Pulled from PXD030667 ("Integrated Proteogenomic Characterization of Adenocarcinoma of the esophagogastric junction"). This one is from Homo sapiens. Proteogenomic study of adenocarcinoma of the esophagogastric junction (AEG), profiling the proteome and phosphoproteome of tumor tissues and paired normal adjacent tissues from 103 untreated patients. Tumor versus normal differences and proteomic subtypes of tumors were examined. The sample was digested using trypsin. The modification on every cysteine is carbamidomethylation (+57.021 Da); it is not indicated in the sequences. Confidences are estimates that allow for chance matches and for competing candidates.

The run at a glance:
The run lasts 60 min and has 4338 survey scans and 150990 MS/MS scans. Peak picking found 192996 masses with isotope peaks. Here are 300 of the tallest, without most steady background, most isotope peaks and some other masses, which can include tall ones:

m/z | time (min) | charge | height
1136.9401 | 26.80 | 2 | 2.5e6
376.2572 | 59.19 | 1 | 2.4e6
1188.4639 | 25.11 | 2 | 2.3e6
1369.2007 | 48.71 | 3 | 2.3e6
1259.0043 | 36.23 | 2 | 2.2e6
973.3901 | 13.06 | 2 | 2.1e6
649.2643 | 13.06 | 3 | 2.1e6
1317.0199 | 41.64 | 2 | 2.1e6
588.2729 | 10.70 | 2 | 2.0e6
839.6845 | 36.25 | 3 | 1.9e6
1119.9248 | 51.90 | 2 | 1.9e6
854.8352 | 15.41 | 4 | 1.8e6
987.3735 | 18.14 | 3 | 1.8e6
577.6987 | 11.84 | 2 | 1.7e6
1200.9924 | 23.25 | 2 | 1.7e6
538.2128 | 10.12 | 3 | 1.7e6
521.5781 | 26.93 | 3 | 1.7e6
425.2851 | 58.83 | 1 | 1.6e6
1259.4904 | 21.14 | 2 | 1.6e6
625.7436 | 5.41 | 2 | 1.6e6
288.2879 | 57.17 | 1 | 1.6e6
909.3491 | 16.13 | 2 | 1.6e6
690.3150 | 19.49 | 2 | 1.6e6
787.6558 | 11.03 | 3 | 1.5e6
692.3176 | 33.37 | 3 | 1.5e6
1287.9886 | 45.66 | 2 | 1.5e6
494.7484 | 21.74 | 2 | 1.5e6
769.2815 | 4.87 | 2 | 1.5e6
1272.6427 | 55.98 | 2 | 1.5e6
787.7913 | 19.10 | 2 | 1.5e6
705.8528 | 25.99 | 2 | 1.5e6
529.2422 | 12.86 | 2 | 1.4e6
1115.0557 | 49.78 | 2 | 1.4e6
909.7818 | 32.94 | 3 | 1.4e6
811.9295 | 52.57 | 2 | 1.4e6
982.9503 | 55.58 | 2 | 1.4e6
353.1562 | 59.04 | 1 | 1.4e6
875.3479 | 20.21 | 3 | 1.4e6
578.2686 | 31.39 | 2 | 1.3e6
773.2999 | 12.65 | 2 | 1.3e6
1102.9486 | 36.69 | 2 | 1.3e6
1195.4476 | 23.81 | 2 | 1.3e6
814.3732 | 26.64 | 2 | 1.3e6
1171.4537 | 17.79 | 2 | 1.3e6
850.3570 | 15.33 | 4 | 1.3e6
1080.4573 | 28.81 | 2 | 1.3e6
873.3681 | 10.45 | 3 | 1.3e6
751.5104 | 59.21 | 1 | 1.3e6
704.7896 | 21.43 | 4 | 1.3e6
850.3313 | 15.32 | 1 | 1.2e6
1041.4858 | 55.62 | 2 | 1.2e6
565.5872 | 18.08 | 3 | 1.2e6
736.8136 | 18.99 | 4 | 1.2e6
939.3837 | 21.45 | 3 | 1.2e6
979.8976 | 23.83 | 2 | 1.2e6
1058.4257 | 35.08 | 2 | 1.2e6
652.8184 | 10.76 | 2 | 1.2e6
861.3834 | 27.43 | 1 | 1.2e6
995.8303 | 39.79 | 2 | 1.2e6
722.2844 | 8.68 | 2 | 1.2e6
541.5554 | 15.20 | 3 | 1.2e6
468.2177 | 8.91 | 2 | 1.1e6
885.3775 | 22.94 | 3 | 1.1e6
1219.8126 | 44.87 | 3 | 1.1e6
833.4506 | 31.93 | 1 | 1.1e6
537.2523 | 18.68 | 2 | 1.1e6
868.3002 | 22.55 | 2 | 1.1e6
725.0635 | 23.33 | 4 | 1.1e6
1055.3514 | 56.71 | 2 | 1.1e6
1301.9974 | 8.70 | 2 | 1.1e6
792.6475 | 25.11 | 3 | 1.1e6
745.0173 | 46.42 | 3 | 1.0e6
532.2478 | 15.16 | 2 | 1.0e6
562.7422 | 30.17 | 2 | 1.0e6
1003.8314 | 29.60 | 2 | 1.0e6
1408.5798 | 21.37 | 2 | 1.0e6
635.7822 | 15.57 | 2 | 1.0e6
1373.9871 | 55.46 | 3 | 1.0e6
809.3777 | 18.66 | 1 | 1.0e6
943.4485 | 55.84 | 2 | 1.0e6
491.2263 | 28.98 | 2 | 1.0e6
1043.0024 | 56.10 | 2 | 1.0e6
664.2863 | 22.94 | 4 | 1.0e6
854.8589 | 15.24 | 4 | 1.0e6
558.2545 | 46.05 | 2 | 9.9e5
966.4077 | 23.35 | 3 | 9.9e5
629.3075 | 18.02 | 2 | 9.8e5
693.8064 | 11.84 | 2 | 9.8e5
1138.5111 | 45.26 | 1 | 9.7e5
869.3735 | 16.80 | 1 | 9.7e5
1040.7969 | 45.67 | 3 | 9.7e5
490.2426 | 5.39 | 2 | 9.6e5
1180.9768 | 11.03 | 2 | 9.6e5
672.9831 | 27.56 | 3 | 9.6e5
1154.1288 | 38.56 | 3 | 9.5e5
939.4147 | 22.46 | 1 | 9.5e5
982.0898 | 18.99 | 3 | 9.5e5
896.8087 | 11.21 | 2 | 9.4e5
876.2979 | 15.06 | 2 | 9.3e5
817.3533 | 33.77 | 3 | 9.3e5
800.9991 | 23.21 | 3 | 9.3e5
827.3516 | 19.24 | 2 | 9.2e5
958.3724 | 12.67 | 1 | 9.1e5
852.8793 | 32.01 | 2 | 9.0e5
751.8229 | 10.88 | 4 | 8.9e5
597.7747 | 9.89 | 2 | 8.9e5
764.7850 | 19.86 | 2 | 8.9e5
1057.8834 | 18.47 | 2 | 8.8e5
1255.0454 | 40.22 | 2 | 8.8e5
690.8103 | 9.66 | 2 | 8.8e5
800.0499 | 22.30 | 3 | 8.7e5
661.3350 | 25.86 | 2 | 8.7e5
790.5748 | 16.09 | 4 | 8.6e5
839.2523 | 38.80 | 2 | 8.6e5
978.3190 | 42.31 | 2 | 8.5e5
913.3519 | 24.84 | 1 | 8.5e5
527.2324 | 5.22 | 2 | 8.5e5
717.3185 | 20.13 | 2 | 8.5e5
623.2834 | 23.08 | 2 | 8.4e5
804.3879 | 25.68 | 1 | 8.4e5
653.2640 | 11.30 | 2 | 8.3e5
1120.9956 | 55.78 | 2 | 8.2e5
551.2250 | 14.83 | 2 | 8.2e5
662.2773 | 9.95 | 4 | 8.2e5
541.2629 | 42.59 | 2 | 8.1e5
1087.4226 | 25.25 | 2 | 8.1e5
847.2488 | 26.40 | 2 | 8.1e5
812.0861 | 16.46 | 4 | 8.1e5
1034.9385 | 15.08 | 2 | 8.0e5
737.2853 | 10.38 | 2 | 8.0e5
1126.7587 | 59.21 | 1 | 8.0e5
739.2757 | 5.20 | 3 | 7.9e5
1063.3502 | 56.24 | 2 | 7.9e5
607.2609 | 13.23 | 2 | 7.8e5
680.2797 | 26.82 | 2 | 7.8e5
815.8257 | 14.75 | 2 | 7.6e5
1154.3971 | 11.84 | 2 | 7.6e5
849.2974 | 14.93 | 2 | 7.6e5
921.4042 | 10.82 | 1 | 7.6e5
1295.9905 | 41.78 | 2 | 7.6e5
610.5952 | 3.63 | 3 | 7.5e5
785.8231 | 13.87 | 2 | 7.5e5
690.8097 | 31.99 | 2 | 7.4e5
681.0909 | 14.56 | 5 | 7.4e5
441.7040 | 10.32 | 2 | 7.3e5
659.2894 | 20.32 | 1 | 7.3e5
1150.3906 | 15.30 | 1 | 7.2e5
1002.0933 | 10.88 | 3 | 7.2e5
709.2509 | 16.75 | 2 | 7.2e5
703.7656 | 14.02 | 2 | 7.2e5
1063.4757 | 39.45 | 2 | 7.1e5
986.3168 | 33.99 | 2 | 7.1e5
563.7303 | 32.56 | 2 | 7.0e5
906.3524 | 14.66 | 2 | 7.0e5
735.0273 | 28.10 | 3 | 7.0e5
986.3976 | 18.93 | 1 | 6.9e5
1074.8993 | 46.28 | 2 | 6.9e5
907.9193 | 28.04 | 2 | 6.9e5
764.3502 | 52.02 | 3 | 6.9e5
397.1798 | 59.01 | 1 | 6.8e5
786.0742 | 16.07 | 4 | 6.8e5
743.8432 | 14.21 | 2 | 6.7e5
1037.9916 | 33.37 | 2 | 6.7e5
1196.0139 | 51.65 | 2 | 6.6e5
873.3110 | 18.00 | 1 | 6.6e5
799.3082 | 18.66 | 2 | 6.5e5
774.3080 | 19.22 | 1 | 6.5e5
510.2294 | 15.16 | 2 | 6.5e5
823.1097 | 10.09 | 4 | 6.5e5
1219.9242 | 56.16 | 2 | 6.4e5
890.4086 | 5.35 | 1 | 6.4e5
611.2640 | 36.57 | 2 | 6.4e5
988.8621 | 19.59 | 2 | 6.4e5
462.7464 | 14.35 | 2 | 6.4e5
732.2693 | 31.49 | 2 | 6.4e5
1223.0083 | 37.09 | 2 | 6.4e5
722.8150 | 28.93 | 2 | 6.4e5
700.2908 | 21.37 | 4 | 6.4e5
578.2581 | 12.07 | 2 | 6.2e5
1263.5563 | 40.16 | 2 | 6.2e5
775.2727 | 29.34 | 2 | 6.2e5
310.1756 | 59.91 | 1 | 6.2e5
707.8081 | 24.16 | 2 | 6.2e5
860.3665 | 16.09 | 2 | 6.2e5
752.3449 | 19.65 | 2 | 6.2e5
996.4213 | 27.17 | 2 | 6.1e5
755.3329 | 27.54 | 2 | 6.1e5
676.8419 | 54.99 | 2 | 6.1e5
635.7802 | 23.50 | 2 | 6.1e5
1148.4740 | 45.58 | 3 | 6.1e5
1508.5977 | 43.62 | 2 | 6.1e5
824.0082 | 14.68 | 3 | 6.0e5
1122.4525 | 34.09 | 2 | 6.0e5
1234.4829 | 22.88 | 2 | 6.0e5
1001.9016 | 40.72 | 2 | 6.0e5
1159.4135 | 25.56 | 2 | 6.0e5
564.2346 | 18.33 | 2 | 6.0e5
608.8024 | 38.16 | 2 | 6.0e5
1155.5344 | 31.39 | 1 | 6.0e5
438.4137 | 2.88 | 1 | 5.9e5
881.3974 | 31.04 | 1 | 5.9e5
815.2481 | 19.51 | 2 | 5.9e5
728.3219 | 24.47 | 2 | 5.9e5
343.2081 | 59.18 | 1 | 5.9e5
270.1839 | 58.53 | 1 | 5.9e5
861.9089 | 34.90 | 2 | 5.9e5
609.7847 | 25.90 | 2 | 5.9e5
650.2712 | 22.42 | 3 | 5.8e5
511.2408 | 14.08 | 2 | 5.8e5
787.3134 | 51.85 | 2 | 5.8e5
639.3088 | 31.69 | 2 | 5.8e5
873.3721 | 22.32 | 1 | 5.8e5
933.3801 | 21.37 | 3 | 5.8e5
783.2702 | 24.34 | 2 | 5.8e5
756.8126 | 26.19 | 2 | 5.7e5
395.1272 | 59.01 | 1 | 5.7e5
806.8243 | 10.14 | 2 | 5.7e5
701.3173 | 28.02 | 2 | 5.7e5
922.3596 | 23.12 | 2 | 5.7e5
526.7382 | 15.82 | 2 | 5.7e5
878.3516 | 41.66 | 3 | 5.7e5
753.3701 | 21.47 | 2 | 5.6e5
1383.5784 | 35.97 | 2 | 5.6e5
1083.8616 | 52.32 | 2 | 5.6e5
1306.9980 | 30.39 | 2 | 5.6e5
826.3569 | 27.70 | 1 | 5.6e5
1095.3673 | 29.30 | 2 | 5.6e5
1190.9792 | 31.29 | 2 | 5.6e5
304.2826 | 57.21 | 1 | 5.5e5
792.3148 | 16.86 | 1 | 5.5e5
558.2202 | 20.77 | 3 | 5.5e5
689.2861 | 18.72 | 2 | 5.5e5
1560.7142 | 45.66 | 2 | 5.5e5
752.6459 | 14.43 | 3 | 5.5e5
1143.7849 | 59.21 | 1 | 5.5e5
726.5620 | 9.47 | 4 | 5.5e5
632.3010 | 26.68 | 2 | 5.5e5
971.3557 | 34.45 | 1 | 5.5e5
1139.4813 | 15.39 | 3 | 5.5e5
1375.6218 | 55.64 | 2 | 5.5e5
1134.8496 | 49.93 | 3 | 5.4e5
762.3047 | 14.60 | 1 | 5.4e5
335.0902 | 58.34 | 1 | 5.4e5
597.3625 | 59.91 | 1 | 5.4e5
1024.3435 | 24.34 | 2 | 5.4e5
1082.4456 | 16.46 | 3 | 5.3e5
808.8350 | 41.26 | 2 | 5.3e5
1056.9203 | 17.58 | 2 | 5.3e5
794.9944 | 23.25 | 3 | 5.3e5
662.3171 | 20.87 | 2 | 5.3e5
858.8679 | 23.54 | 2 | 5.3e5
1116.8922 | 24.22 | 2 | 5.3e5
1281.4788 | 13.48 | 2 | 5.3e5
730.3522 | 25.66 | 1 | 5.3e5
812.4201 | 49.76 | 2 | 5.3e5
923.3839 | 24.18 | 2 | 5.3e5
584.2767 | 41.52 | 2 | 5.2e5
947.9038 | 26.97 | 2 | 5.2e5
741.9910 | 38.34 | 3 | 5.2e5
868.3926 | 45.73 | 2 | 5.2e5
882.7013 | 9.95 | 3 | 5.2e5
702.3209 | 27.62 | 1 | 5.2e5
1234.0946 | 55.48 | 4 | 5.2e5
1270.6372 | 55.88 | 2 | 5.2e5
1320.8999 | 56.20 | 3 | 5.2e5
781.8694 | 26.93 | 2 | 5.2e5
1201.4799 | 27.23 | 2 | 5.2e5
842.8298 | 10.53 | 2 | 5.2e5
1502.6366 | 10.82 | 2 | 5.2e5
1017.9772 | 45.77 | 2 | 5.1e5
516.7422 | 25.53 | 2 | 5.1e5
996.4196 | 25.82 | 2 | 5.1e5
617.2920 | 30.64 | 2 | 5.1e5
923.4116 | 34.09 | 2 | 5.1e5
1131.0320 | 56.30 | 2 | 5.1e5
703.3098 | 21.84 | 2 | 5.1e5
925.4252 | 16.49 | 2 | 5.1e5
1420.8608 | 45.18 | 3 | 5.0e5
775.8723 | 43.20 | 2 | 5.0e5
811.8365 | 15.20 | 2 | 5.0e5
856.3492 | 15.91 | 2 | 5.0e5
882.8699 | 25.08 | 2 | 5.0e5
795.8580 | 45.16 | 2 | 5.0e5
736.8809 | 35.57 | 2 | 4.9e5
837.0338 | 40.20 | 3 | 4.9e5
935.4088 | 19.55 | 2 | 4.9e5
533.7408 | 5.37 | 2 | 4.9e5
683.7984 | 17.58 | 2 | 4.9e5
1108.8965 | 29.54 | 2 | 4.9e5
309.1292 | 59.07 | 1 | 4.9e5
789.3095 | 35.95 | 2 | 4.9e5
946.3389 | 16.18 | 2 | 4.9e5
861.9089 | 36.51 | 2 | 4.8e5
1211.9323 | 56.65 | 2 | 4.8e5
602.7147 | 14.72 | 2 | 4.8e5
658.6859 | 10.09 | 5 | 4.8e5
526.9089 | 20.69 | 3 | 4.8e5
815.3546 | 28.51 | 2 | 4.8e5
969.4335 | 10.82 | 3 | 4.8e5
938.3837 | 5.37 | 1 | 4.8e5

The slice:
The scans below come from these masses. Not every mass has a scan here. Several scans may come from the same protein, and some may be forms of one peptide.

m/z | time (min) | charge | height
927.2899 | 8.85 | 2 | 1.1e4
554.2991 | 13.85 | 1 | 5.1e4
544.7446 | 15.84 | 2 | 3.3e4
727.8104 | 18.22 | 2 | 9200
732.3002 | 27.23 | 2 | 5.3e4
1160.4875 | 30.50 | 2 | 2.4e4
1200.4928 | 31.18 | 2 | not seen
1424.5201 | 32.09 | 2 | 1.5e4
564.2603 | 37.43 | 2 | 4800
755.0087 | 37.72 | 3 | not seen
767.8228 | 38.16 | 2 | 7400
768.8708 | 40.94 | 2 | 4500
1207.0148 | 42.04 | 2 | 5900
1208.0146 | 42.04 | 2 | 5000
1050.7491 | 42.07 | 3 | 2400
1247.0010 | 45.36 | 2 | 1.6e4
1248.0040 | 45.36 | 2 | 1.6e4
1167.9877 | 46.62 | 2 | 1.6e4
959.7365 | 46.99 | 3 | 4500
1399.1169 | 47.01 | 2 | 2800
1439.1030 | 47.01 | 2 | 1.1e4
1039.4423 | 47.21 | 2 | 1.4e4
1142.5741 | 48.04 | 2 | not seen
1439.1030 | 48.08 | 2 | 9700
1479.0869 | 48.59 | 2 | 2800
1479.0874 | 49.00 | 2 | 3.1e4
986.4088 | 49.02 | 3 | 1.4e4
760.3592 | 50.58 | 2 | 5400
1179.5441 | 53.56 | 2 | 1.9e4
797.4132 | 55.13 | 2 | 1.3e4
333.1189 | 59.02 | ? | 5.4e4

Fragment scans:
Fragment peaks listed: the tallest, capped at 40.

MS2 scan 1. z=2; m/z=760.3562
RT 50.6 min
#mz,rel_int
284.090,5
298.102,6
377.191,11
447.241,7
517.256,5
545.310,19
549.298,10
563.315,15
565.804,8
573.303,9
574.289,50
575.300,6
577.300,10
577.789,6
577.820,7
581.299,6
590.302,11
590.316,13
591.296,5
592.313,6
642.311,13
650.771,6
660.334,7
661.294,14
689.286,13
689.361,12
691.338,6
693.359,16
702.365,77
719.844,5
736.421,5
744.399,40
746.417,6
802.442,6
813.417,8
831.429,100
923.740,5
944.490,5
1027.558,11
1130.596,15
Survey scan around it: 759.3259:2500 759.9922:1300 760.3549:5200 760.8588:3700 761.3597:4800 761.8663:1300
Peak annotations: 574.289 y5, 744.399 y7, 831.429 y8, 1027.558 y10, 689.286 b6, 813.417 y8-H2O, 661.294 a6
Top candidate: [-17.0265]-QITS[+79.9663]PVSGINGDIR
Confidence: likely
Could also be: [-17.0265]-QIT[+79.9663]SPVSGINGDIR, long shot
Too few site-determining ions to place the modification firmly.

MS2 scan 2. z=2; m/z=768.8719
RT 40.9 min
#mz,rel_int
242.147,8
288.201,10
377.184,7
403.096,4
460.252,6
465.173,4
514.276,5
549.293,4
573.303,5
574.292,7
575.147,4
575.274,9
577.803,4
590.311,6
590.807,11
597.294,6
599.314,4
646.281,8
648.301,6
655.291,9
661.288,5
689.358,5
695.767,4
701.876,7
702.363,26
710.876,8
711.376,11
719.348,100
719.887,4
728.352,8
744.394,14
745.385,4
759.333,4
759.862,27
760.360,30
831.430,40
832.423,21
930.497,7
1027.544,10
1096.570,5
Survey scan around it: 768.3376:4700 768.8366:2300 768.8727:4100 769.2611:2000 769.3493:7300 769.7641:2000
Peak annotations: 288.201 y2, 460.252 y4, 574.292 y5, 744.394 y7, 831.430 y8, 930.497 y9, 1027.544 y10, 514.276 y10++, 648.301 y12++, 242.147 b2, 1096.570 y11-H3PO4, 599.314 y12-H3PO4++, 719.887 prec-H3PO4++, 759.862 prec-H2O++, 760.360 prec-NH3++, 465.173 TS[+79.9663]PV internal
Top candidate: QITS[+79.9663]PVSGINGDIR
Confidence: very likely
Could also be: none close

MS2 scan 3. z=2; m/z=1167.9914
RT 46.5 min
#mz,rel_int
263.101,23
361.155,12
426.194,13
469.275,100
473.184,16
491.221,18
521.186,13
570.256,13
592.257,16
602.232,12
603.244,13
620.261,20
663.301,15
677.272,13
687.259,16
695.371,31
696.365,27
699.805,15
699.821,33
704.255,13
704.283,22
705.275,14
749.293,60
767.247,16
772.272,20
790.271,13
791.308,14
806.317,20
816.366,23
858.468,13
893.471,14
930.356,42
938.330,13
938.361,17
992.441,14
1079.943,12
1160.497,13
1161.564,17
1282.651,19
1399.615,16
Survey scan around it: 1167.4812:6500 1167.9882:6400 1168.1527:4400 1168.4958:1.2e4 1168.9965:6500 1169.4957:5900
Peak annotations: 469.275 y4, 695.371 y6, 893.471 y8, 699.821 y13++, 263.101 b2, 491.221 b4, 620.261 b5, 749.293 b6, 592.257 a5, 473.184 DLDE internal
Top candidate: FDLDEEMGPPGSS[+79.9663]PTPEPPQK
Confidence: likely
Could also be: FDLDEEMGPPGS[+79.9663]SPTPEPPQK, long shot
Too few site-determining ions to place the modification firmly.

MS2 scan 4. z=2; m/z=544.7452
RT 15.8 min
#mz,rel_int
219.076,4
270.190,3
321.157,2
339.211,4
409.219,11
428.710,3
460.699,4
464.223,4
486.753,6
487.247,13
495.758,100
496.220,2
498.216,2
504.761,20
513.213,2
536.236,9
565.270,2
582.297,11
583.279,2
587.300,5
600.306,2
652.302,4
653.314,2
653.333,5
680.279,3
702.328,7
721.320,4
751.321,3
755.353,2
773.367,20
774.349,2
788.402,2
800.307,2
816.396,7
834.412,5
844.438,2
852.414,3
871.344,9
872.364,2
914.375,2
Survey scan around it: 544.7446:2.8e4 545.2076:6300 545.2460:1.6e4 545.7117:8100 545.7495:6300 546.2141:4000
Peak annotations: 409.219 y3, 652.302 y5, 270.190 b2, 680.279 b5, 751.321 b6, 914.375 b7, 321.157 y2-NH3, 721.320 y6-H3PO4, 834.412 y7-H3PO4, 339.211 b3-H3PO4, 582.297 b5-H3PO4, 653.333 b6-H3PO4, 816.396 b7-H3PO4, 495.758 prec-H3PO4++, 536.236 prec-NH3++
Top candidate: RLS[+79.9663]QDAYR
Confidence: near certain
Could also be: none close

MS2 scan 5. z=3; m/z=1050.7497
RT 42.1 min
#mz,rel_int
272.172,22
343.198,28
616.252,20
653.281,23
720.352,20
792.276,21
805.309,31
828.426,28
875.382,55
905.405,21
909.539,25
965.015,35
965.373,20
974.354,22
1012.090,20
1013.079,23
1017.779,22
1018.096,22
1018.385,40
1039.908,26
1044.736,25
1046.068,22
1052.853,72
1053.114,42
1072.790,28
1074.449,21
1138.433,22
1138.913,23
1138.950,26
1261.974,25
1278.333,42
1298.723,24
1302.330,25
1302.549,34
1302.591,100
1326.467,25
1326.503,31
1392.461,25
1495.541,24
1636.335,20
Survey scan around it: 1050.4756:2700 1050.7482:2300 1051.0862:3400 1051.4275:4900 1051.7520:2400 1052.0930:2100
Peak annotations: 1138.433 y18++, 875.382 b8, 965.373 y15-NH3++, 1018.096 prec-H3PO4+++, 1044.736 prec-H2O+++
Top candidate: VSALEEDMDDVESS[+79.9663]EEEEEEDEKLER
Confidence: long shot
Could also be: VSALEEDMDDVES[+79.9663]SEEEEEEDEKLER, long shot; VS[+79.9663]ALEEDMDDVESSEEEEEEDEKLER, long shot
Too few site-determining ions to place the modification firmly.

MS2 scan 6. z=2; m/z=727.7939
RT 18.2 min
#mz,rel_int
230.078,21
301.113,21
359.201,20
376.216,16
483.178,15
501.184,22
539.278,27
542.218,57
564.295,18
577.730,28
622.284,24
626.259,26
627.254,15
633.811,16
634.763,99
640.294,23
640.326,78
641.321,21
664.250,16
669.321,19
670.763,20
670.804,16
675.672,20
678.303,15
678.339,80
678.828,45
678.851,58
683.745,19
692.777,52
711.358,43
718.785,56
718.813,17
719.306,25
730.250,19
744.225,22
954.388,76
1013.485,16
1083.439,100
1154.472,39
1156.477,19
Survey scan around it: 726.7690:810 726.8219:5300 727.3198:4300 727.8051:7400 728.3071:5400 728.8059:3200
Peak annotations: 376.216 y3, 539.278 y4, 640.326 y5, 711.358 y6, 954.388 y7, 1083.439 y8, 542.218 y8++, 1154.472 y9, 577.730 y9++, 634.763 y11++, 301.113 b4, 501.184 b6, 744.225 b7, 683.745 y12-NH3++, 483.178 b6-H2O, 718.785 prec-H2O++
Top candidate: ADGGAEY[+79.9663]ATYQTK
Confidence: near certain
Could also be: none close

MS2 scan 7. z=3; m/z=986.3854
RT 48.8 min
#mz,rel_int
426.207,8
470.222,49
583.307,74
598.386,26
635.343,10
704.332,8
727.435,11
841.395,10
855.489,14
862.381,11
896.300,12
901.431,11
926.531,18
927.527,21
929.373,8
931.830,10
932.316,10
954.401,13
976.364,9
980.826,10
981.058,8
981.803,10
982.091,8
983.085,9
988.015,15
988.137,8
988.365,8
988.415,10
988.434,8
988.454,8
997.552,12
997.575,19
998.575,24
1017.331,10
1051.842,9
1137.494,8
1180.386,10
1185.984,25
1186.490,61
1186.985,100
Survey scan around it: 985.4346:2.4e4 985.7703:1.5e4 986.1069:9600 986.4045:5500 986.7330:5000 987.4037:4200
Peak annotations: 598.386 y5, 727.435 y6, 855.489 y7, 926.531 y8, 997.575 y9, 980.826 b16++, 1051.842 b18++, 1180.386 b20++, 896.300 b15-H3PO4++, 931.830 b16-H3PO4++, 927.527 y8 13C, 998.575 y9 13C
Top candidate: DIRSDVEES[+79.9663]DS[+79.9663]S[+79.9663]EEAAAAQEPLQLK
Confidence: long shot
Could also be: DIRS[+79.9663]DVEESDS[+79.9663]S[+79.9663]EEAAAAQEPLQLK, long shot; DIRS[+79.9663]DVEES[+79.9663]DSS[+79.9663]EEAAAAQEPLQLK, long shot; DIRS[+79.9663]DVEES[+79.9663]DS[+79.9663]SEEAAAAQEPLQLK, long shot
Too few site-determining ions to place the modification firmly.

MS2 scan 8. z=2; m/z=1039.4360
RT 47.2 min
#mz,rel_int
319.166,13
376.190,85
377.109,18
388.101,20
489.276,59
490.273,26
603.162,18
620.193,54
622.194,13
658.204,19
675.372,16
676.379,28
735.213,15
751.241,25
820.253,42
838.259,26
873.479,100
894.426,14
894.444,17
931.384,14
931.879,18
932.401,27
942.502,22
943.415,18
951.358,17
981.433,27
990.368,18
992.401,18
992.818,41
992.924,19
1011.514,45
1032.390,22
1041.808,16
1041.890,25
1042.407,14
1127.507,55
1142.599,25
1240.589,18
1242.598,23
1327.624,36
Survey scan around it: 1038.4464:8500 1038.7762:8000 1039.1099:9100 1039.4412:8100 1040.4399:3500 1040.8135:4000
Peak annotations: 376.190 y4, 489.276 y5, 675.372 y7, 873.479 y9, 1127.507 y11, 1240.589 y12, 1327.624 y13, 931.384 y17++, 377.109 b3, 620.193 b5, 751.241 b6, 838.259 b7, 951.358 b8, 942.502 y10-H3PO4, 1142.599 y12-H3PO4, 603.162 b5-NH3, 820.253 b7-H2O, 931.879 y17++ 13C
Top candidate: SECQDMSLSS[+79.9663]PTSVLGGSR
Confidence: very likely
Could also be: none close

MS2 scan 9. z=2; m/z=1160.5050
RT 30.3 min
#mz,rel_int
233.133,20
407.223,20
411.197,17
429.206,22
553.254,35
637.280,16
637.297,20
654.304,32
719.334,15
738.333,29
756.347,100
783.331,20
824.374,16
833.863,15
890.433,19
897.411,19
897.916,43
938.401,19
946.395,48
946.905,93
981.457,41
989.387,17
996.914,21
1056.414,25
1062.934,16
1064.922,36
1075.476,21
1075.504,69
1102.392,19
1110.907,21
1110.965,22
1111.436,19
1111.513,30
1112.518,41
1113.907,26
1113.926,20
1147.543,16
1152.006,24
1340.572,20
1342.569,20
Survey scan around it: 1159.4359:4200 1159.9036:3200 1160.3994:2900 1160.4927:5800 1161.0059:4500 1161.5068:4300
Peak annotations: 407.223 y3, 824.374 y8, 1075.504 y11, 946.395 y18++, 996.914 y19++, 429.206 b5, 756.347 b8, 981.457 b10, 1342.569 b13, 897.411 y18-H3PO4++, 411.197 b5-H2O, 637.297 b7-H2O, 738.333 b8-H2O, 1147.543 b12-H3PO4, 1111.513 prec-H3PO4++, 1152.006 prec-NH3++, 553.254 PETPQ internal, 946.905 y18++ 13C
Top candidate: GQAATPETPQPS[+79.9663]PPGGSGSEPYK
Confidence: very likely
Could also be: none close

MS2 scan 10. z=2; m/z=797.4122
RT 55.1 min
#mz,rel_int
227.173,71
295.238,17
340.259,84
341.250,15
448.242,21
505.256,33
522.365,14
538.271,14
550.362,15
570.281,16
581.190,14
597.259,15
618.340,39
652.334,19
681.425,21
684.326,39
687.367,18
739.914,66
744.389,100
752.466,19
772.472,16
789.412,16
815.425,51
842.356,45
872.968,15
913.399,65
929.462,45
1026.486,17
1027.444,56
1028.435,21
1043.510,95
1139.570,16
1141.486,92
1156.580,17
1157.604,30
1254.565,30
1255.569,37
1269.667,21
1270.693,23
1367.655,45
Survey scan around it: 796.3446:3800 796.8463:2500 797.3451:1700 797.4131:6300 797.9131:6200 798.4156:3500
Peak annotations: 448.242 y4, 505.256 y5, 618.340 y6, 842.356 y8, 913.399 y9, 1027.444 y10, 1141.486 y11, 1254.565 y12, 1367.655 y13, 684.326 y13++, 227.173 b2, 340.259 b3, 681.425 b6, 752.466 b7, 687.367 y7-H3PO4, 744.389 y8-H3PO4, 815.425 y9-H3PO4, 929.462 y10-H3PO4, 1043.510 y11-H3PO4, 1156.580 y12-H3PO4, 1269.667 y13-H3PO4, 550.362 b5-NH3, 1255.569 y12 13C
Top candidate: LLLINNAGS[+79.9663]LGDVSK
Confidence: near certain
Could also be: none close

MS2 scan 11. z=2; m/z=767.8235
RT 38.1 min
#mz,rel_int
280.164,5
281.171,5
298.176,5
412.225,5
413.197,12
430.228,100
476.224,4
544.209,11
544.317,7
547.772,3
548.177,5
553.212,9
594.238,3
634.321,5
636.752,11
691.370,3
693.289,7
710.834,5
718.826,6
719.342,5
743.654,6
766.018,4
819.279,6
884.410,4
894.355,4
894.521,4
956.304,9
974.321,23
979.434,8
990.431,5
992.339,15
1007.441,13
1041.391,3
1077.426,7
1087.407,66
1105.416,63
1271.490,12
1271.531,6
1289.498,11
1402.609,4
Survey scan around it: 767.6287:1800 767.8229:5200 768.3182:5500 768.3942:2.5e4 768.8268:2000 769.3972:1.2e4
Peak annotations: 430.228 y4, 992.339 b8, 1105.416 b9, 553.212 b9++, 1289.498 b11, 476.224 b4-H3PO4, 894.355 b8-H3PO4, 974.321 b8-H2O, 1007.441 b9-H3PO4, 1087.407 b9-H2O, 544.209 b9-H2O++, 1271.490 b11-H2O, 693.289 b12-NH3++, 1077.426 a9, 718.826 prec-H3PO4++, 280.164 SLP-H2O internal, 298.176 SLP internal
Top candidate: RSS[+79.9663]YEDSSLPSIN
Confidence: toss-up
Could also be: RS[+79.9663]SYEDSSLPSIN, long shot; RSSYEDS[+79.9663]SLPSIN, long shot
Too few site-determining ions to place the modification firmly.

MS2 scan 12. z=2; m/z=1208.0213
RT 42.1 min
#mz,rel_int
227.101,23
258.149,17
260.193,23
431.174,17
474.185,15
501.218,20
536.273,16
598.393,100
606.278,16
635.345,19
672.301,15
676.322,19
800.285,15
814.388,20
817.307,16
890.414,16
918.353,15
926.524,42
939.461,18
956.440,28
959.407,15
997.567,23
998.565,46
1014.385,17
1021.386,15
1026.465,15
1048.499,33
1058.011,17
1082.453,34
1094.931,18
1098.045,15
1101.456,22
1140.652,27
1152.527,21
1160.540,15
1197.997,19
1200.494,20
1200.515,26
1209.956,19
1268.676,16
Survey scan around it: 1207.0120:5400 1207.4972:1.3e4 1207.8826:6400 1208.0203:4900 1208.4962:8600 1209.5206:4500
Peak annotations: 260.193 y2, 598.393 y5, 926.524 y8, 997.567 y9, 1268.676 y12, 431.174 b4, 1197.997 prec-H2O++, 998.565 y9 13C
Top candidate: SDVEESDS[+79.9663]SEEAAAAQEPLQLK at M+2
Confidence: long shot
Could also be: SDVEES[+79.9663]DSSEEAAAAQEPLQLK at M+2, long shot; SDVEESDSS[+79.9663]EEAAAAQEPLQLK at M+2, long shot
Too few site-determining ions to place the modification firmly.

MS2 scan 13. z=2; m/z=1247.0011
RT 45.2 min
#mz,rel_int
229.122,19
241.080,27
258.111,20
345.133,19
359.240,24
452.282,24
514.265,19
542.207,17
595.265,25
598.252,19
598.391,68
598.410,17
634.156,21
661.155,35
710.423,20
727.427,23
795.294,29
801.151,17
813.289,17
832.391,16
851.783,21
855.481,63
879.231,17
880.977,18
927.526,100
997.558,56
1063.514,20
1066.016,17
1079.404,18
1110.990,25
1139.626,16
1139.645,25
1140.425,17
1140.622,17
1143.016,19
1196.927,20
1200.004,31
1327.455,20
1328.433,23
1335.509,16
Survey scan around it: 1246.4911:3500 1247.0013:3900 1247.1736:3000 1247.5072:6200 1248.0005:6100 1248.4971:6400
Peak annotations: 598.391 y5, 727.427 y6, 855.481 y7, 997.558 y9, 1139.645 y11, 542.207 b5-H3PO4, 452.282 PLQL internal
Top candidate: S[+79.9663]DVEESDSS[+79.9663]EEAAAAQEPLQLK
Confidence: long shot
Could also be: S[+79.9663]DVEESDS[+79.9663]SEEAAAAQEPLQLK, long shot; S[+79.9663]DVEES[+79.9663]DSSEEAAAAQEPLQLK, long shot
Too few site-determining ions to place the modification firmly.

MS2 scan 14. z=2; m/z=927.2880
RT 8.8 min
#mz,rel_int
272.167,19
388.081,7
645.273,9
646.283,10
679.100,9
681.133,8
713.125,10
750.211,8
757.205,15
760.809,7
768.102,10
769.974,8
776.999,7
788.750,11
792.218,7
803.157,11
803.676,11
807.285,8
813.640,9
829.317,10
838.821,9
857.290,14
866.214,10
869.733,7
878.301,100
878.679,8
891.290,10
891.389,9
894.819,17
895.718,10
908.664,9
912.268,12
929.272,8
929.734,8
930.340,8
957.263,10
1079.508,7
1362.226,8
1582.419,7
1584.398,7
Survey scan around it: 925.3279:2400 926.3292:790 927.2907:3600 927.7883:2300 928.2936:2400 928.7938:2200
Peak annotations: nothing assigned
Top candidate: unidentified

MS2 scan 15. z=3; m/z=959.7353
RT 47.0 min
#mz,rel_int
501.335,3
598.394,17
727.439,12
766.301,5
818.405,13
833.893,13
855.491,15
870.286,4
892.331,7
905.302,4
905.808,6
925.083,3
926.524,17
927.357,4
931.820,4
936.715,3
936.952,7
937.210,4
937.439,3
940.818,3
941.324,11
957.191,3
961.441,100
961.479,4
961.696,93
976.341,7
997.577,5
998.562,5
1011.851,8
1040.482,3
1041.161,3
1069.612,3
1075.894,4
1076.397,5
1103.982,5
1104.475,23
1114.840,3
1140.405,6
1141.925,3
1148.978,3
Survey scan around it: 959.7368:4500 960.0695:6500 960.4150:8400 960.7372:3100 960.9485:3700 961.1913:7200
Peak annotations: 501.335 y4, 598.394 y5, 727.439 y6, 855.491 y7, 926.524 y8, 997.577 y9, 766.301 b6, 905.302 b15++, 940.818 b16++, 976.341 b17++, 1011.851 b18++, 1075.894 b19++, 1140.405 b20++, 931.820 b16-H2O++, 927.357 b17-H3PO4++, 905.808 b15++ 13C, 1076.397 b19++ 13C
Top candidate: DIRS[+79.9663]DVEESDS[+79.9663]SEEAAAAQEPLQLK
Confidence: long shot
Could also be: DIRS[+79.9663]DVEESDSS[+79.9663]EEAAAAQEPLQLK, long shot; DIRS[+79.9663]DVEES[+79.9663]DSSEEAAAAQEPLQLK, long shot; DIRSDVEESDS[+79.9663]S[+79.9663]EEAAAAQEPLQLK, long shot
Too few site-determining ions to place the modification firmly.

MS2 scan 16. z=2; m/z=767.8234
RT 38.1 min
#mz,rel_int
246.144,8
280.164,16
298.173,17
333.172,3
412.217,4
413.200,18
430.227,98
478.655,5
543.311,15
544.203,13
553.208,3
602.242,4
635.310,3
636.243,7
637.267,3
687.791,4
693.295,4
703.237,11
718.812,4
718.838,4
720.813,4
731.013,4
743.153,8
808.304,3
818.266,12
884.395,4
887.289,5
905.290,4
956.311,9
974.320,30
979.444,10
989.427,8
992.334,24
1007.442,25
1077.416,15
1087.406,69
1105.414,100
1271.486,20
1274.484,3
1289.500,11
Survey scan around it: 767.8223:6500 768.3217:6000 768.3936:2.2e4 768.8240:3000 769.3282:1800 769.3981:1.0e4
Peak annotations: 246.144 y2, 333.172 y3, 430.227 y4, 543.311 y5, 703.237 b5, 818.266 b6, 905.290 b7, 992.334 b8, 1105.414 b9, 553.208 b9++, 1289.500 b11, 412.217 y4-H2O, 413.200 y4-NH3, 1274.484 y11-NH3, 887.289 b7-H2O, 974.320 b8-H2O, 1087.406 b9-H2O, 544.203 b9-H2O++, 1271.486 b11-H2O, 636.243 b11-H2O++, 693.295 b12-NH3++, 1077.416 a9, 718.838 prec-H3PO4++, 280.164 SLP-H2O internal, 298.173 SLP internal
Top candidate: RSSY[+79.9663]EDSSLPSIN
Confidence: toss-up
Could also be: RSS[+79.9663]YEDSSLPSIN, long shot; RS[+79.9663]SYEDSSLPSIN, long shot
Too few site-determining ions to place the modification firmly.

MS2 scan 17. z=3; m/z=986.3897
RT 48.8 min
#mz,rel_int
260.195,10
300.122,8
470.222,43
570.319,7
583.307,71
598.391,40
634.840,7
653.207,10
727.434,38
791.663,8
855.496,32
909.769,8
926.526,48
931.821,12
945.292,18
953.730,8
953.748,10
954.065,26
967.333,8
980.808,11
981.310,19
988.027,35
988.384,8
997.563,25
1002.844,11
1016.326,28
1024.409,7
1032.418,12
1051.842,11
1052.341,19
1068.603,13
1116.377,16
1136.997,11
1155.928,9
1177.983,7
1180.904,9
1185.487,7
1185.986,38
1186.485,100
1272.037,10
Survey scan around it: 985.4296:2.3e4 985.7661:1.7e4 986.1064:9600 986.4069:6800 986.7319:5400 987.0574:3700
Peak annotations: 260.195 y2, 598.391 y5, 727.434 y6, 855.496 y7, 926.526 y8, 997.563 y9, 1068.603 y10, 570.319 y11++, 634.840 y12++, 1024.409 b8, 909.769 b14++, 945.292 b15++, 980.808 b16++, 1016.326 b17++, 1051.842 b18++, 931.821 b16-H3PO4++, 967.333 b17-H3PO4++, 1002.844 b18-H3PO4++, 953.730 prec-H3PO4+++, 954.065 prec-H3PO4+++ 13C, 981.310 b16++ 13C, 1052.341 b18++ 13C
Top candidate: DIRS[+79.9663]DVEES[+79.9663]DS[+79.9663]SEEAAAAQEPLQLK
Confidence: long shot
Could also be: DIRS[+79.9663]DVEES[+79.9663]DSS[+79.9663]EEAAAAQEPLQLK, long shot; DIRS[+79.9663]DVEESDS[+79.9663]S[+79.9663]EEAAAAQEPLQLK, long shot; DIRSDVEES[+79.9663]DS[+79.9663]S[+79.9663]EEAAAAQEPLQLK, long shot
Too few site-determining ions to place the modification firmly.

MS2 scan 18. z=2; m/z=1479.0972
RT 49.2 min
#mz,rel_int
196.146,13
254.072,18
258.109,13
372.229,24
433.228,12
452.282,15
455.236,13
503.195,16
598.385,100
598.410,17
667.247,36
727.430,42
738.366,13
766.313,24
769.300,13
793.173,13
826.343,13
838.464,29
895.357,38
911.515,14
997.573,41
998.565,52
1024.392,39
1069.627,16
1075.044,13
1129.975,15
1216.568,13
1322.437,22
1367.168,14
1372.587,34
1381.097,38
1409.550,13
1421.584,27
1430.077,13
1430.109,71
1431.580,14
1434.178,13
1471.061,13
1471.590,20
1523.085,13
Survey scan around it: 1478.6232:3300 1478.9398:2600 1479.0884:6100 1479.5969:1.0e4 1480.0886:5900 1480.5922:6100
Peak annotations: 598.385 y5, 727.430 y6, 997.573 y9, 1421.584 y24++, 667.247 b5, 766.313 b6, 895.357 b7, 1024.392 b8, 838.464 y7-NH3, 1372.587 y24-H3PO4++, 1430.109 prec-H3PO4++, 258.109 QE internal
Top candidate: DIRS[+79.9663]DVEESDS[+79.9663]S[+79.9663]EEAAAAQEPLQLK
Confidence: long shot
Could also be: DIRS[+79.9663]DVEES[+79.9663]DS[+79.9663]SEEAAAAQEPLQLK, long shot; DIRS[+79.9663]DVEES[+79.9663]DSS[+79.9663]EEAAAAQEPLQLK, long shot
Too few site-determining ions to place the modification firmly.

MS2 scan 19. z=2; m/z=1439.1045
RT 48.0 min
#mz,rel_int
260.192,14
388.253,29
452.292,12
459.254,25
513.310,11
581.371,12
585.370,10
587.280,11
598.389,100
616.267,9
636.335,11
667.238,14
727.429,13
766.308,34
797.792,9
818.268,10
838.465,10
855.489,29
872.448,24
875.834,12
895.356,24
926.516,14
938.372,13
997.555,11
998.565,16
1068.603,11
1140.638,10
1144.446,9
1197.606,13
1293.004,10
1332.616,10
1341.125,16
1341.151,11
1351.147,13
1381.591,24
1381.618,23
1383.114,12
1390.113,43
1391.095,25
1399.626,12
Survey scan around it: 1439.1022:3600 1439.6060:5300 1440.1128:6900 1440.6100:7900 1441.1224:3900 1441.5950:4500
Peak annotations: 260.192 y2, 388.253 y3, 598.389 y5, 727.429 y6, 855.489 y7, 926.516 y8, 997.555 y9, 1068.603 y10, 1381.591 y24++, 667.238 b5, 766.308 b6, 895.356 b7, 581.371 y5-NH3, 838.465 y7-NH3, 1332.616 y24-H3PO4++, 1390.113 prec-H3PO4++
Top candidate: DIRS[+79.9663]DVEES[+79.9663]DSSEEAAAAQEPLQLK
Confidence: toss-up
Could also be: DIRS[+79.9663]DVEESDS[+79.9663]SEEAAAAQEPLQLK, long shot; DIRS[+79.9663]DVEESDSS[+79.9663]EEAAAAQEPLQLK, long shot
Too few site-determining ions to place the modification firmly.

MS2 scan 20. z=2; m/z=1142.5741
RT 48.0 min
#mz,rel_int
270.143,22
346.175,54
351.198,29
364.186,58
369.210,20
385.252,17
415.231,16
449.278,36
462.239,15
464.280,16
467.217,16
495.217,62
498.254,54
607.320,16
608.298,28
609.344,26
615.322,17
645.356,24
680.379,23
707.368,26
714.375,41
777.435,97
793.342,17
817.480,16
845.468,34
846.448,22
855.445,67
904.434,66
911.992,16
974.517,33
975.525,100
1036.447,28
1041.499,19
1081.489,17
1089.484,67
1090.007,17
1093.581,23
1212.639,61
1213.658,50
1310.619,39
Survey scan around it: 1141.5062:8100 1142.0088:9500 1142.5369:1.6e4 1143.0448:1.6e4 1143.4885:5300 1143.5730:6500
Peak annotations: 385.252 y3, 609.344 y5, 680.379 y6, 777.435 y7, 975.525 y9, 1310.619 y12, 904.434 y17++, 364.186 b3, 645.356 b6, 845.468 b8, 974.517 b9, 1212.639 y12-H3PO4, 855.445 y17-H3PO4++, 911.992 y18-H3PO4++, 346.175 b3-H2O, 817.480 a8, 1093.581 prec-H3PO4++, 270.143 PAT internal, 369.210 PATV internal, 498.254 PATVE internal
Top candidate: LSYLPATVEPAS[+79.9663]PTPAHSLPR
Confidence: near certain
Could also be: none close

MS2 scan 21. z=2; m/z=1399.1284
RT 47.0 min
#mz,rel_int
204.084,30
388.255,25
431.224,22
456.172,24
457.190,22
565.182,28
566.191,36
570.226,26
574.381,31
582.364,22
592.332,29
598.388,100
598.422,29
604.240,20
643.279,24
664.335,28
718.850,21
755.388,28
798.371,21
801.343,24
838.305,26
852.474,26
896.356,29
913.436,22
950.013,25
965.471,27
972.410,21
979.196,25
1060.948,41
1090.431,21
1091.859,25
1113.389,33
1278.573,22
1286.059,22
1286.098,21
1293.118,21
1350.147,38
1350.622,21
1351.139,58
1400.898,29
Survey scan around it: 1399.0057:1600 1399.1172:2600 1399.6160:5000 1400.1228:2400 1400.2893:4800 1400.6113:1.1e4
Peak annotations: 388.255 y3, 598.388 y5, 798.371 b7-NH3, 1350.147 prec-H3PO4++
Top candidate: DIRSDVEES[+79.9663]DSSEEAAAAQEPLQLK
Confidence: long shot
Could also be: DIRS[+79.9663]DVEESDSSEEAAAAQEPLQLK, long shot; DIRSDVEESDS[+79.9663]SEEAAAAQEPLQLK, long shot; DIRSDVEESDSS[+79.9663]EEAAAAQEPLQLK, long shot
Too few site-determining ions to place the modification firmly.

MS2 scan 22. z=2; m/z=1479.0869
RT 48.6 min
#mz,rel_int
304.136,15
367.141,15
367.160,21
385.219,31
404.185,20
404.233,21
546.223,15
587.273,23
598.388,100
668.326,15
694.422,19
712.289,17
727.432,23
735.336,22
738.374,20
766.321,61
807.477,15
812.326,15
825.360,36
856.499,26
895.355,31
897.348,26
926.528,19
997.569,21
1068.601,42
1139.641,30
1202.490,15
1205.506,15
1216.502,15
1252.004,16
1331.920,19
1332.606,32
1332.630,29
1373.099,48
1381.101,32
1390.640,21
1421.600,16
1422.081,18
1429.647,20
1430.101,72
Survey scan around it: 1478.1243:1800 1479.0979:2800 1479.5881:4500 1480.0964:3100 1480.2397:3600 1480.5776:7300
Peak annotations: 598.388 y5, 727.432 y6, 926.528 y8, 997.569 y9, 1068.601 y10, 1139.641 y11, 385.219 b3, 766.321 b6, 895.355 b7, 668.326 b6-H3PO4, 1430.101 prec-H3PO4++
Top candidate: DIRS[+79.9663]DVEES[+79.9663]DS[+79.9663]SEEAAAAQEPLQLK
Confidence: long shot
Could also be: DIRS[+79.9663]DVEES[+79.9663]DSS[+79.9663]EEAAAAQEPLQLK, long shot; DIRS[+79.9663]DVEESDS[+79.9663]S[+79.9663]EEAAAAQEPLQLK, long shot
Too few site-determining ions to place the modification firmly.

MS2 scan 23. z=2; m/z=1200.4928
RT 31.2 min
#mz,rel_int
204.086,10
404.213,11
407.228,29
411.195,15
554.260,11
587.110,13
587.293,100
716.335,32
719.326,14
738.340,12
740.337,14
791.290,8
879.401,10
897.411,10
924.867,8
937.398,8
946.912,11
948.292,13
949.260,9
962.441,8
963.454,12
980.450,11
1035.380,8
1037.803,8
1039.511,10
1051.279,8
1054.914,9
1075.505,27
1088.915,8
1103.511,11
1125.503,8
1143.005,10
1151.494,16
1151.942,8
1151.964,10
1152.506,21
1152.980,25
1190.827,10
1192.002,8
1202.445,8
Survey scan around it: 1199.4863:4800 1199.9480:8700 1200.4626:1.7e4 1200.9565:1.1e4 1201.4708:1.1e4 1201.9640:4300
Peak annotations: 407.228 y3, 1075.505 y11, 937.398 y18-H3PO4++, 411.195 b5-H2O, 738.340 b8-H3PO4, 963.454 b10-H3PO4, 1151.494 prec-H3PO4++, 1192.002 prec-NH3++
Top candidate: GQAATPET[+79.9663]PQPS[+79.9663]PPGGSGSEPYK
Confidence: long shot
Could also be: GQAAT[+79.9663]PETPQPS[+79.9663]PPGGSGSEPYK, long shot
Too few site-determining ions to place the modification firmly.

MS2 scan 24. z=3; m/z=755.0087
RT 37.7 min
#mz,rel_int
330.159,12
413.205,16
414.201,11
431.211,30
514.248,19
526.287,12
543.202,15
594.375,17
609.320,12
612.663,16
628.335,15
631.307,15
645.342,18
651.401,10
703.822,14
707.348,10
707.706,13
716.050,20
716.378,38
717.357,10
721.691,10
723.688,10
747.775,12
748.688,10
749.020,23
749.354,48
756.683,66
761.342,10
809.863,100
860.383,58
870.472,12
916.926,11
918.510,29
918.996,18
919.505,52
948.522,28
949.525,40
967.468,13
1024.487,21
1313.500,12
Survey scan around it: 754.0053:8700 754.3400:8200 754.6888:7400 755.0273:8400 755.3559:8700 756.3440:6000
Peak annotations: 703.822 y12++, 761.342 y13++, 809.863 y14++, 860.383 y15++, 916.926 y16++, 431.211 b4, 645.342 b6, 413.205 b4-H2O, 526.287 b5-H2O, 749.020 prec-H2O+++, 749.354 prec-NH3+++
Top candidate: SELTLTPDPAPPM[+15.9949]AHS[+79.9663]PLHR
Confidence: very likely
Could also be: none close

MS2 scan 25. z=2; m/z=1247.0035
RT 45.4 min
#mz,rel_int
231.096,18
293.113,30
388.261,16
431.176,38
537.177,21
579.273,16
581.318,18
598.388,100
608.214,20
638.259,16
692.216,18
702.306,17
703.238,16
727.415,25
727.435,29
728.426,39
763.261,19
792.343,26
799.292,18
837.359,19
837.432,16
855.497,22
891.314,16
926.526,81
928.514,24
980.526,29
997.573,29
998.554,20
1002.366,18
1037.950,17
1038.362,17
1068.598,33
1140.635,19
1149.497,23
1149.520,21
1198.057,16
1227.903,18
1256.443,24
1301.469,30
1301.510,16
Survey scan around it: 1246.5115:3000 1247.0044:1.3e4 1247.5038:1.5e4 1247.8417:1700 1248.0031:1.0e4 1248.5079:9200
Peak annotations: 388.261 y3, 598.388 y5, 727.435 y6, 855.497 y7, 926.526 y8, 997.573 y9, 1068.598 y10, 431.176 b4, 980.526 y9-NH3
Top candidate: SDVEES[+79.9663]DSS[+79.9663]EEAAAAQEPLQLK
Confidence: long shot
Could also be: SDVEESDS[+79.9663]S[+79.9663]EEAAAAQEPLQLK, long shot; SDVEES[+79.9663]DS[+79.9663]SEEAAAAQEPLQLK, long shot
Too few site-determining ions to place the modification firmly.

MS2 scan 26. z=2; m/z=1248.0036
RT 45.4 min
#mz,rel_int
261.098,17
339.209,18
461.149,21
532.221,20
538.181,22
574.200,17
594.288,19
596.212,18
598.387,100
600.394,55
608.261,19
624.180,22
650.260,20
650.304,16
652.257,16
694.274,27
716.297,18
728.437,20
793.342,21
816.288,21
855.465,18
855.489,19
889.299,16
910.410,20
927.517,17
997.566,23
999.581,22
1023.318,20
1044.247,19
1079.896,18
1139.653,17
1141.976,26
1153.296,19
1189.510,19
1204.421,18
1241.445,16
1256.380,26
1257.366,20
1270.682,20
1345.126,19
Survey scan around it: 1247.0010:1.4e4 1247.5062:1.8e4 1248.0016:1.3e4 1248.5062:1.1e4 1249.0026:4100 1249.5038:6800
Peak annotations: 598.387 y5, 855.489 y7, 997.566 y9, 1139.653 y11, 1256.380 b11-H3PO4, 461.149 EESD internal
Top candidate: S[+79.9663]DVEESDSS[+79.9663]EEAAAAQEPLQLK at M+2
Confidence: long shot
Could also be: S[+79.9663]DVEESDS[+79.9663]SEEAAAAQEPLQLK at M+2, long shot; S[+79.9663]DVEES[+79.9663]DSSEEAAAAQEPLQLK at M+2, long shot
Too few site-determining ions to place the modification firmly.

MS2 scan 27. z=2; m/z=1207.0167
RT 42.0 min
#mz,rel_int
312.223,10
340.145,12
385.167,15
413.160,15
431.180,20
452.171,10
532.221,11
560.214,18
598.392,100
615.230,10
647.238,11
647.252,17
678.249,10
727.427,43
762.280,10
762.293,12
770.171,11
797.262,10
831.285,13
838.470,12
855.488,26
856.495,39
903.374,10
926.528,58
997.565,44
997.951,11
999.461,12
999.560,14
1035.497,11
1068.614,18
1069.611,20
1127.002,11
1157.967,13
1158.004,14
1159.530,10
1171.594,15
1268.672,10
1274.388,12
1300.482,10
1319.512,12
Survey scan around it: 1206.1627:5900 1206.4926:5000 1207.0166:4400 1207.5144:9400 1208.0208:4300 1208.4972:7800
Peak annotations: 598.392 y5, 727.427 y6, 855.488 y7, 926.528 y8, 997.565 y9, 1068.614 y10, 1268.672 y12, 431.180 b4, 560.214 b5, 647.252 b6, 762.280 b7, 1274.388 b11, 838.470 y7-NH3, 413.160 b4-H2O, 831.285 b8-H3PO4, 532.221 a5, 1069.611 y10 13C
Top candidate: SDVEESDS[+79.9663]SEEAAAAQEPLQLK
Confidence: toss-up
Could also be: SDVEESDSS[+79.9663]EEAAAAQEPLQLK, long shot
Too few site-determining ions to place the modification firmly.

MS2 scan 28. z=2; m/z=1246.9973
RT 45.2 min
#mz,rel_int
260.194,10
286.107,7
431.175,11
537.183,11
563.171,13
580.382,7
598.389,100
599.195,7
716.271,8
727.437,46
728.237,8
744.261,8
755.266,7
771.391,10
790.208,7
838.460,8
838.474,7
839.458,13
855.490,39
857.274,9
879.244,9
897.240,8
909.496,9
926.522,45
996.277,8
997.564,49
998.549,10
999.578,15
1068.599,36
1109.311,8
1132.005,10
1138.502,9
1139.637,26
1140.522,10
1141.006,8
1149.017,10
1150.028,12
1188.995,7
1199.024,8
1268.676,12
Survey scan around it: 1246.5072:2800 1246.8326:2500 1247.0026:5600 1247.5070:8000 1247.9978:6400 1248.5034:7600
Peak annotations: 260.194 y2, 598.389 y5, 727.437 y6, 855.490 y7, 926.522 y8, 997.564 y9, 1068.599 y10, 1139.637 y11, 1268.676 y12, 431.175 b4, 909.496 y8-NH3, 744.261 b7-H3PO4
Top candidate: SDVEES[+79.9663]DS[+79.9663]SEEAAAAQEPLQLK
Confidence: toss-up
Could also be: SDVEES[+79.9663]DSS[+79.9663]EEAAAAQEPLQLK, long shot; SDVEESDS[+79.9663]S[+79.9663]EEAAAAQEPLQLK, long shot
Too few site-determining ions to place the modification firmly.

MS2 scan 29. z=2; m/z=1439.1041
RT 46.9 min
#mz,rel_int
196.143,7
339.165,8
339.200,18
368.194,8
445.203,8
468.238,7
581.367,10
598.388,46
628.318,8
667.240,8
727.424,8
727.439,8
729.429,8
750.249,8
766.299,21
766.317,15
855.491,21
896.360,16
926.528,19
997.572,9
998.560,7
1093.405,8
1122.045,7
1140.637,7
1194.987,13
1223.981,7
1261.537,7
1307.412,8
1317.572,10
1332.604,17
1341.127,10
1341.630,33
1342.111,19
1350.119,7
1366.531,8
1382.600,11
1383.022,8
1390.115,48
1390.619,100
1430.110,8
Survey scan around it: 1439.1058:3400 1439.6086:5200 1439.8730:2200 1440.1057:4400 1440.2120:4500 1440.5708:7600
Peak annotations: 598.388 y5, 727.439 y6, 855.491 y7, 926.528 y8, 997.572 y9, 667.240 b5, 766.317 b6, 581.367 y5-NH3, 1332.604 y24-H3PO4++, 368.194 b3-NH3, 1093.405 b9-H3PO4, 1390.115 prec-H3PO4++, 1430.110 prec-H2O++, 339.200 PLQ internal, 1390.619 prec-H3PO4++ 13C
Top candidate: DIRS[+79.9663]DVEES[+79.9663]DSSEEAAAAQEPLQLK
Confidence: likely
Could also be: DIRS[+79.9663]DVEESDS[+79.9663]SEEAAAAQEPLQLK, long shot; DIRS[+79.9663]DVEESDSS[+79.9663]EEAAAAQEPLQLK, long shot
Too few site-determining ions to place the modification firmly.

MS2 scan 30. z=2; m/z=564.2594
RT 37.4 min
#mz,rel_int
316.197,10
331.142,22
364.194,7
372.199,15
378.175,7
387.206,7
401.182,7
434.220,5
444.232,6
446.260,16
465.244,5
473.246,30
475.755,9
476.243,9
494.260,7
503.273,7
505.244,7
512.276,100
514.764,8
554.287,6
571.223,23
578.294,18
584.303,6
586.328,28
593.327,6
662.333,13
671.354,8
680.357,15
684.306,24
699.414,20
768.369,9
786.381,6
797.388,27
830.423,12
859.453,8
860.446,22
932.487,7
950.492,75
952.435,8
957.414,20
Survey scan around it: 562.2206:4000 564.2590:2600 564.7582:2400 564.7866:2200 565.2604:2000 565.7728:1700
Peak annotations: 571.223 y5, 684.306 y6, 797.388 y7, 957.414 y8, 331.142 b3, 444.232 b4, 372.199 y4-H3PO4, 473.246 y5-H3PO4, 586.328 y6-H3PO4, 699.414 y7-H3PO4, 859.453 y8-H3PO4, 387.206 CLL internal
Top candidate: AVCLLTGAS[+79.9663]R
Confidence: very likely
Could also be: none close

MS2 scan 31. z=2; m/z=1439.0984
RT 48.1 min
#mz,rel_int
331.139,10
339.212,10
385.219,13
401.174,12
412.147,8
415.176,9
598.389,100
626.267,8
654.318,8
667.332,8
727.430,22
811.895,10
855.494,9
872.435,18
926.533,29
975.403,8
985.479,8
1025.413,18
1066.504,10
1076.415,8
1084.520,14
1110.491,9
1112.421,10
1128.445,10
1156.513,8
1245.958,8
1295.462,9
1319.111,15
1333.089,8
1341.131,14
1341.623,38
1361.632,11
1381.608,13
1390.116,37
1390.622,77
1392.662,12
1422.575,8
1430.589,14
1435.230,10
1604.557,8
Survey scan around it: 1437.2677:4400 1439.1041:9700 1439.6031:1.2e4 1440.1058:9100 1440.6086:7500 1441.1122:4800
Peak annotations: 598.389 y5, 727.430 y6, 855.494 y7, 926.533 y8, 1381.608 y24++, 385.219 b3, 1295.462 b11-H3PO4, 1390.116 prec-H3PO4++, 1430.589 prec-NH3++, 1390.622 prec-H3PO4++ 13C
Top candidate: DIRS[+79.9663]DVEES[+79.9663]DSSEEAAAAQEPLQLK
Confidence: long shot
Could also be: DIRS[+79.9663]DVEESDS[+79.9663]SEEAAAAQEPLQLK, long shot; DIRSDVEES[+79.9663]DS[+79.9663]SEEAAAAQEPLQLK, long shot; DIRSDVEES[+79.9663]DSS[+79.9663]EEAAAAQEPLQLK, long shot
Too few site-determining ions to place the modification firmly.

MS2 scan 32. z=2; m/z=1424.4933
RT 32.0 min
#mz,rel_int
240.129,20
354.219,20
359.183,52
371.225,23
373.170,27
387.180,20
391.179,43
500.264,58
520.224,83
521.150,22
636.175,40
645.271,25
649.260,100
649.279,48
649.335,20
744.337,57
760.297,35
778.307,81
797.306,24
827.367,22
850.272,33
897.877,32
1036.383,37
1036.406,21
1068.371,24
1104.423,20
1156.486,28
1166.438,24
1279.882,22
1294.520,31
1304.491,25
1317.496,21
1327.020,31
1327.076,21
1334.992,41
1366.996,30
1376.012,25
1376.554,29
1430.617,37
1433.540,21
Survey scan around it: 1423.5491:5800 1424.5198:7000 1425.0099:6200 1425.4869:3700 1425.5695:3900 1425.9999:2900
Peak annotations: 391.179 y3, 520.224 y4, 649.260 y5, 778.307 y6, 1036.406 y8, 371.225 b4, 500.264 b5, 744.337 b7, 373.170 y3-H2O, 760.297 y6-H2O, 240.129 b3-H2O, 827.367 b8-CH4SO, 1156.486 b11-CH4SO, 521.150 EEDM[+15.9949] internal
Top candidate: VSALEEDM[+15.9949]DDVES[+79.9663]S[+79.9663]EEEEEEDEK
Confidence: very likely
Could also be: none close

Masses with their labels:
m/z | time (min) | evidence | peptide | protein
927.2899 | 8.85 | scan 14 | unknown | -
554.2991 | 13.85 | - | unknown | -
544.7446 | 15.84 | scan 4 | RLS[+79.9663]QDAYR | NCF1B (or a close relative)
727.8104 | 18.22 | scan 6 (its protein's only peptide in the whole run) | ADGGAEY[+79.9663]ATYQTK | CD46 (or a close relative) (rests on one peptide)
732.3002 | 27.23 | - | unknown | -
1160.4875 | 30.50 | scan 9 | GQAATPETPQPS[+79.9663]PPGGSGSEPYK | HNF4A
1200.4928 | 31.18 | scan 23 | GQAATPET[+79.9663]PQPS[+79.9663]PPGGSGSEPYK (only a guess) | HNF4A, if the peptide is right
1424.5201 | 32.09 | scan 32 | VSALEEDM[+15.9949]DDVES[+79.9663]S[+79.9663]EEEEEEDEK | PRPF38A
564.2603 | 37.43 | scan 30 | AVCLLTGAS[+79.9663]R | SPR
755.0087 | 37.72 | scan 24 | SELTLTPDPAPPM[+15.9949]AHS[+79.9663]PLHR | SPHK2
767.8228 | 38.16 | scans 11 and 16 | RSSY[+79.9663]EDSSLPSIN (site uncertain) | HNF4A
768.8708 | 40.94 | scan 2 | QITS[+79.9663]PVSGINGDIR | HNF4A
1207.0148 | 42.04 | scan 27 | SDVEESDS[+79.9663]SEEAAAAQEPLQLK (site uncertain) | CERS4
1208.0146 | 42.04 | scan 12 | SDVEESDS[+79.9663]SEEAAAAQEPLQLK at M+2 (site uncertain) | CERS4
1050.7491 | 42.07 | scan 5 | VSALEEDMDDVESS[+79.9663]EEEEEEDEKLER (only a guess) | PRPF38A, if the peptide is right
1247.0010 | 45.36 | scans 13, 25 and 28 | SDVEES[+79.9663]DS[+79.9663]SEEAAAAQEPLQLK (site uncertain) | CERS4
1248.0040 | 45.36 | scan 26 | S[+79.9663]DVEESDSS[+79.9663]EEAAAAQEPLQLK at M+2 (only a guess) | CERS4, if the peptide is right
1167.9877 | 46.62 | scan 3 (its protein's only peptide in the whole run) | FDLDEEMGPPGSS[+79.9663]PTPEPPQK (site uncertain) | NEIL2 (rests on one peptide)
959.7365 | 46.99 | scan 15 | DIRS[+79.9663]DVEESDS[+79.9663]SEEAAAAQEPLQLK (only a guess) | CERS4, if the peptide is right
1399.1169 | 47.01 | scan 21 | DIRSDVEES[+79.9663]DSSEEAAAAQEPLQLK (only a guess) | CERS4, if the peptide is right
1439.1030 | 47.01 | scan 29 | DIRS[+79.9663]DVEES[+79.9663]DSSEEAAAAQEPLQLK (site uncertain) | CERS4
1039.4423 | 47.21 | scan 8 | SECQDMSLSS[+79.9663]PTSVLGGSR | PCNT
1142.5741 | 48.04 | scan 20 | LSYLPATVEPAS[+79.9663]PTPAHSLPR | SPHK2
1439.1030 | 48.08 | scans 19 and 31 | DIRS[+79.9663]DVEES[+79.9663]DSSEEAAAAQEPLQLK (site uncertain) | CERS4
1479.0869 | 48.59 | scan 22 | DIRS[+79.9663]DVEES[+79.9663]DS[+79.9663]SEEAAAAQEPLQLK (site uncertain) | CERS4
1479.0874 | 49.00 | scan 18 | DIRS[+79.9663]DVEESDS[+79.9663]S[+79.9663]EEAAAAQEPLQLK (site uncertain) | CERS4
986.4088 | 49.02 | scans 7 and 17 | DIRS[+79.9663]DVEES[+79.9663]DS[+79.9663]SEEAAAAQEPLQLK (only a guess) | CERS4, if the peptide is right
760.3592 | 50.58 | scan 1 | [-17.0265]-QITS[+79.9663]PVSGINGDIR (site uncertain) | HNF4A
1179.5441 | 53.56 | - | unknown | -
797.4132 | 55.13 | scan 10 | LLLINNAGS[+79.9663]LGDVSK | SPR
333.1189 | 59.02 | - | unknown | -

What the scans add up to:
- Scans 1, 2, 9, 11 and 16: 3 peptides of Hepatocyte nuclear factor 4-alpha (HNF4A, P41235). These scans cover residues 141-153, 164-177 and 425-447 of its 474 residues. Scan 23 may belong here too.
- Scans 7, 12, 18, 19, 22, 27, 28 and 29: 2 peptides of Ceramide synthase 4 (CERS4, Q9HA82). These scans cover residues 339-363 of its 394 residues. Scans 13, 15, 17, 21, 25, 26 and 31 may belong here too.
- Scans 10 and 30: 2 peptides of Sepiapterin reductase (SPR, P35270). These scans cover residues 8-17 and 95-109 of its 261 residues.
- Scans 20 and 24: 2 peptides of Sphingosine kinase 2 (SPHK2, Q9NRA0). These scans cover residues 376-396 and 399-418 of its 654 residues.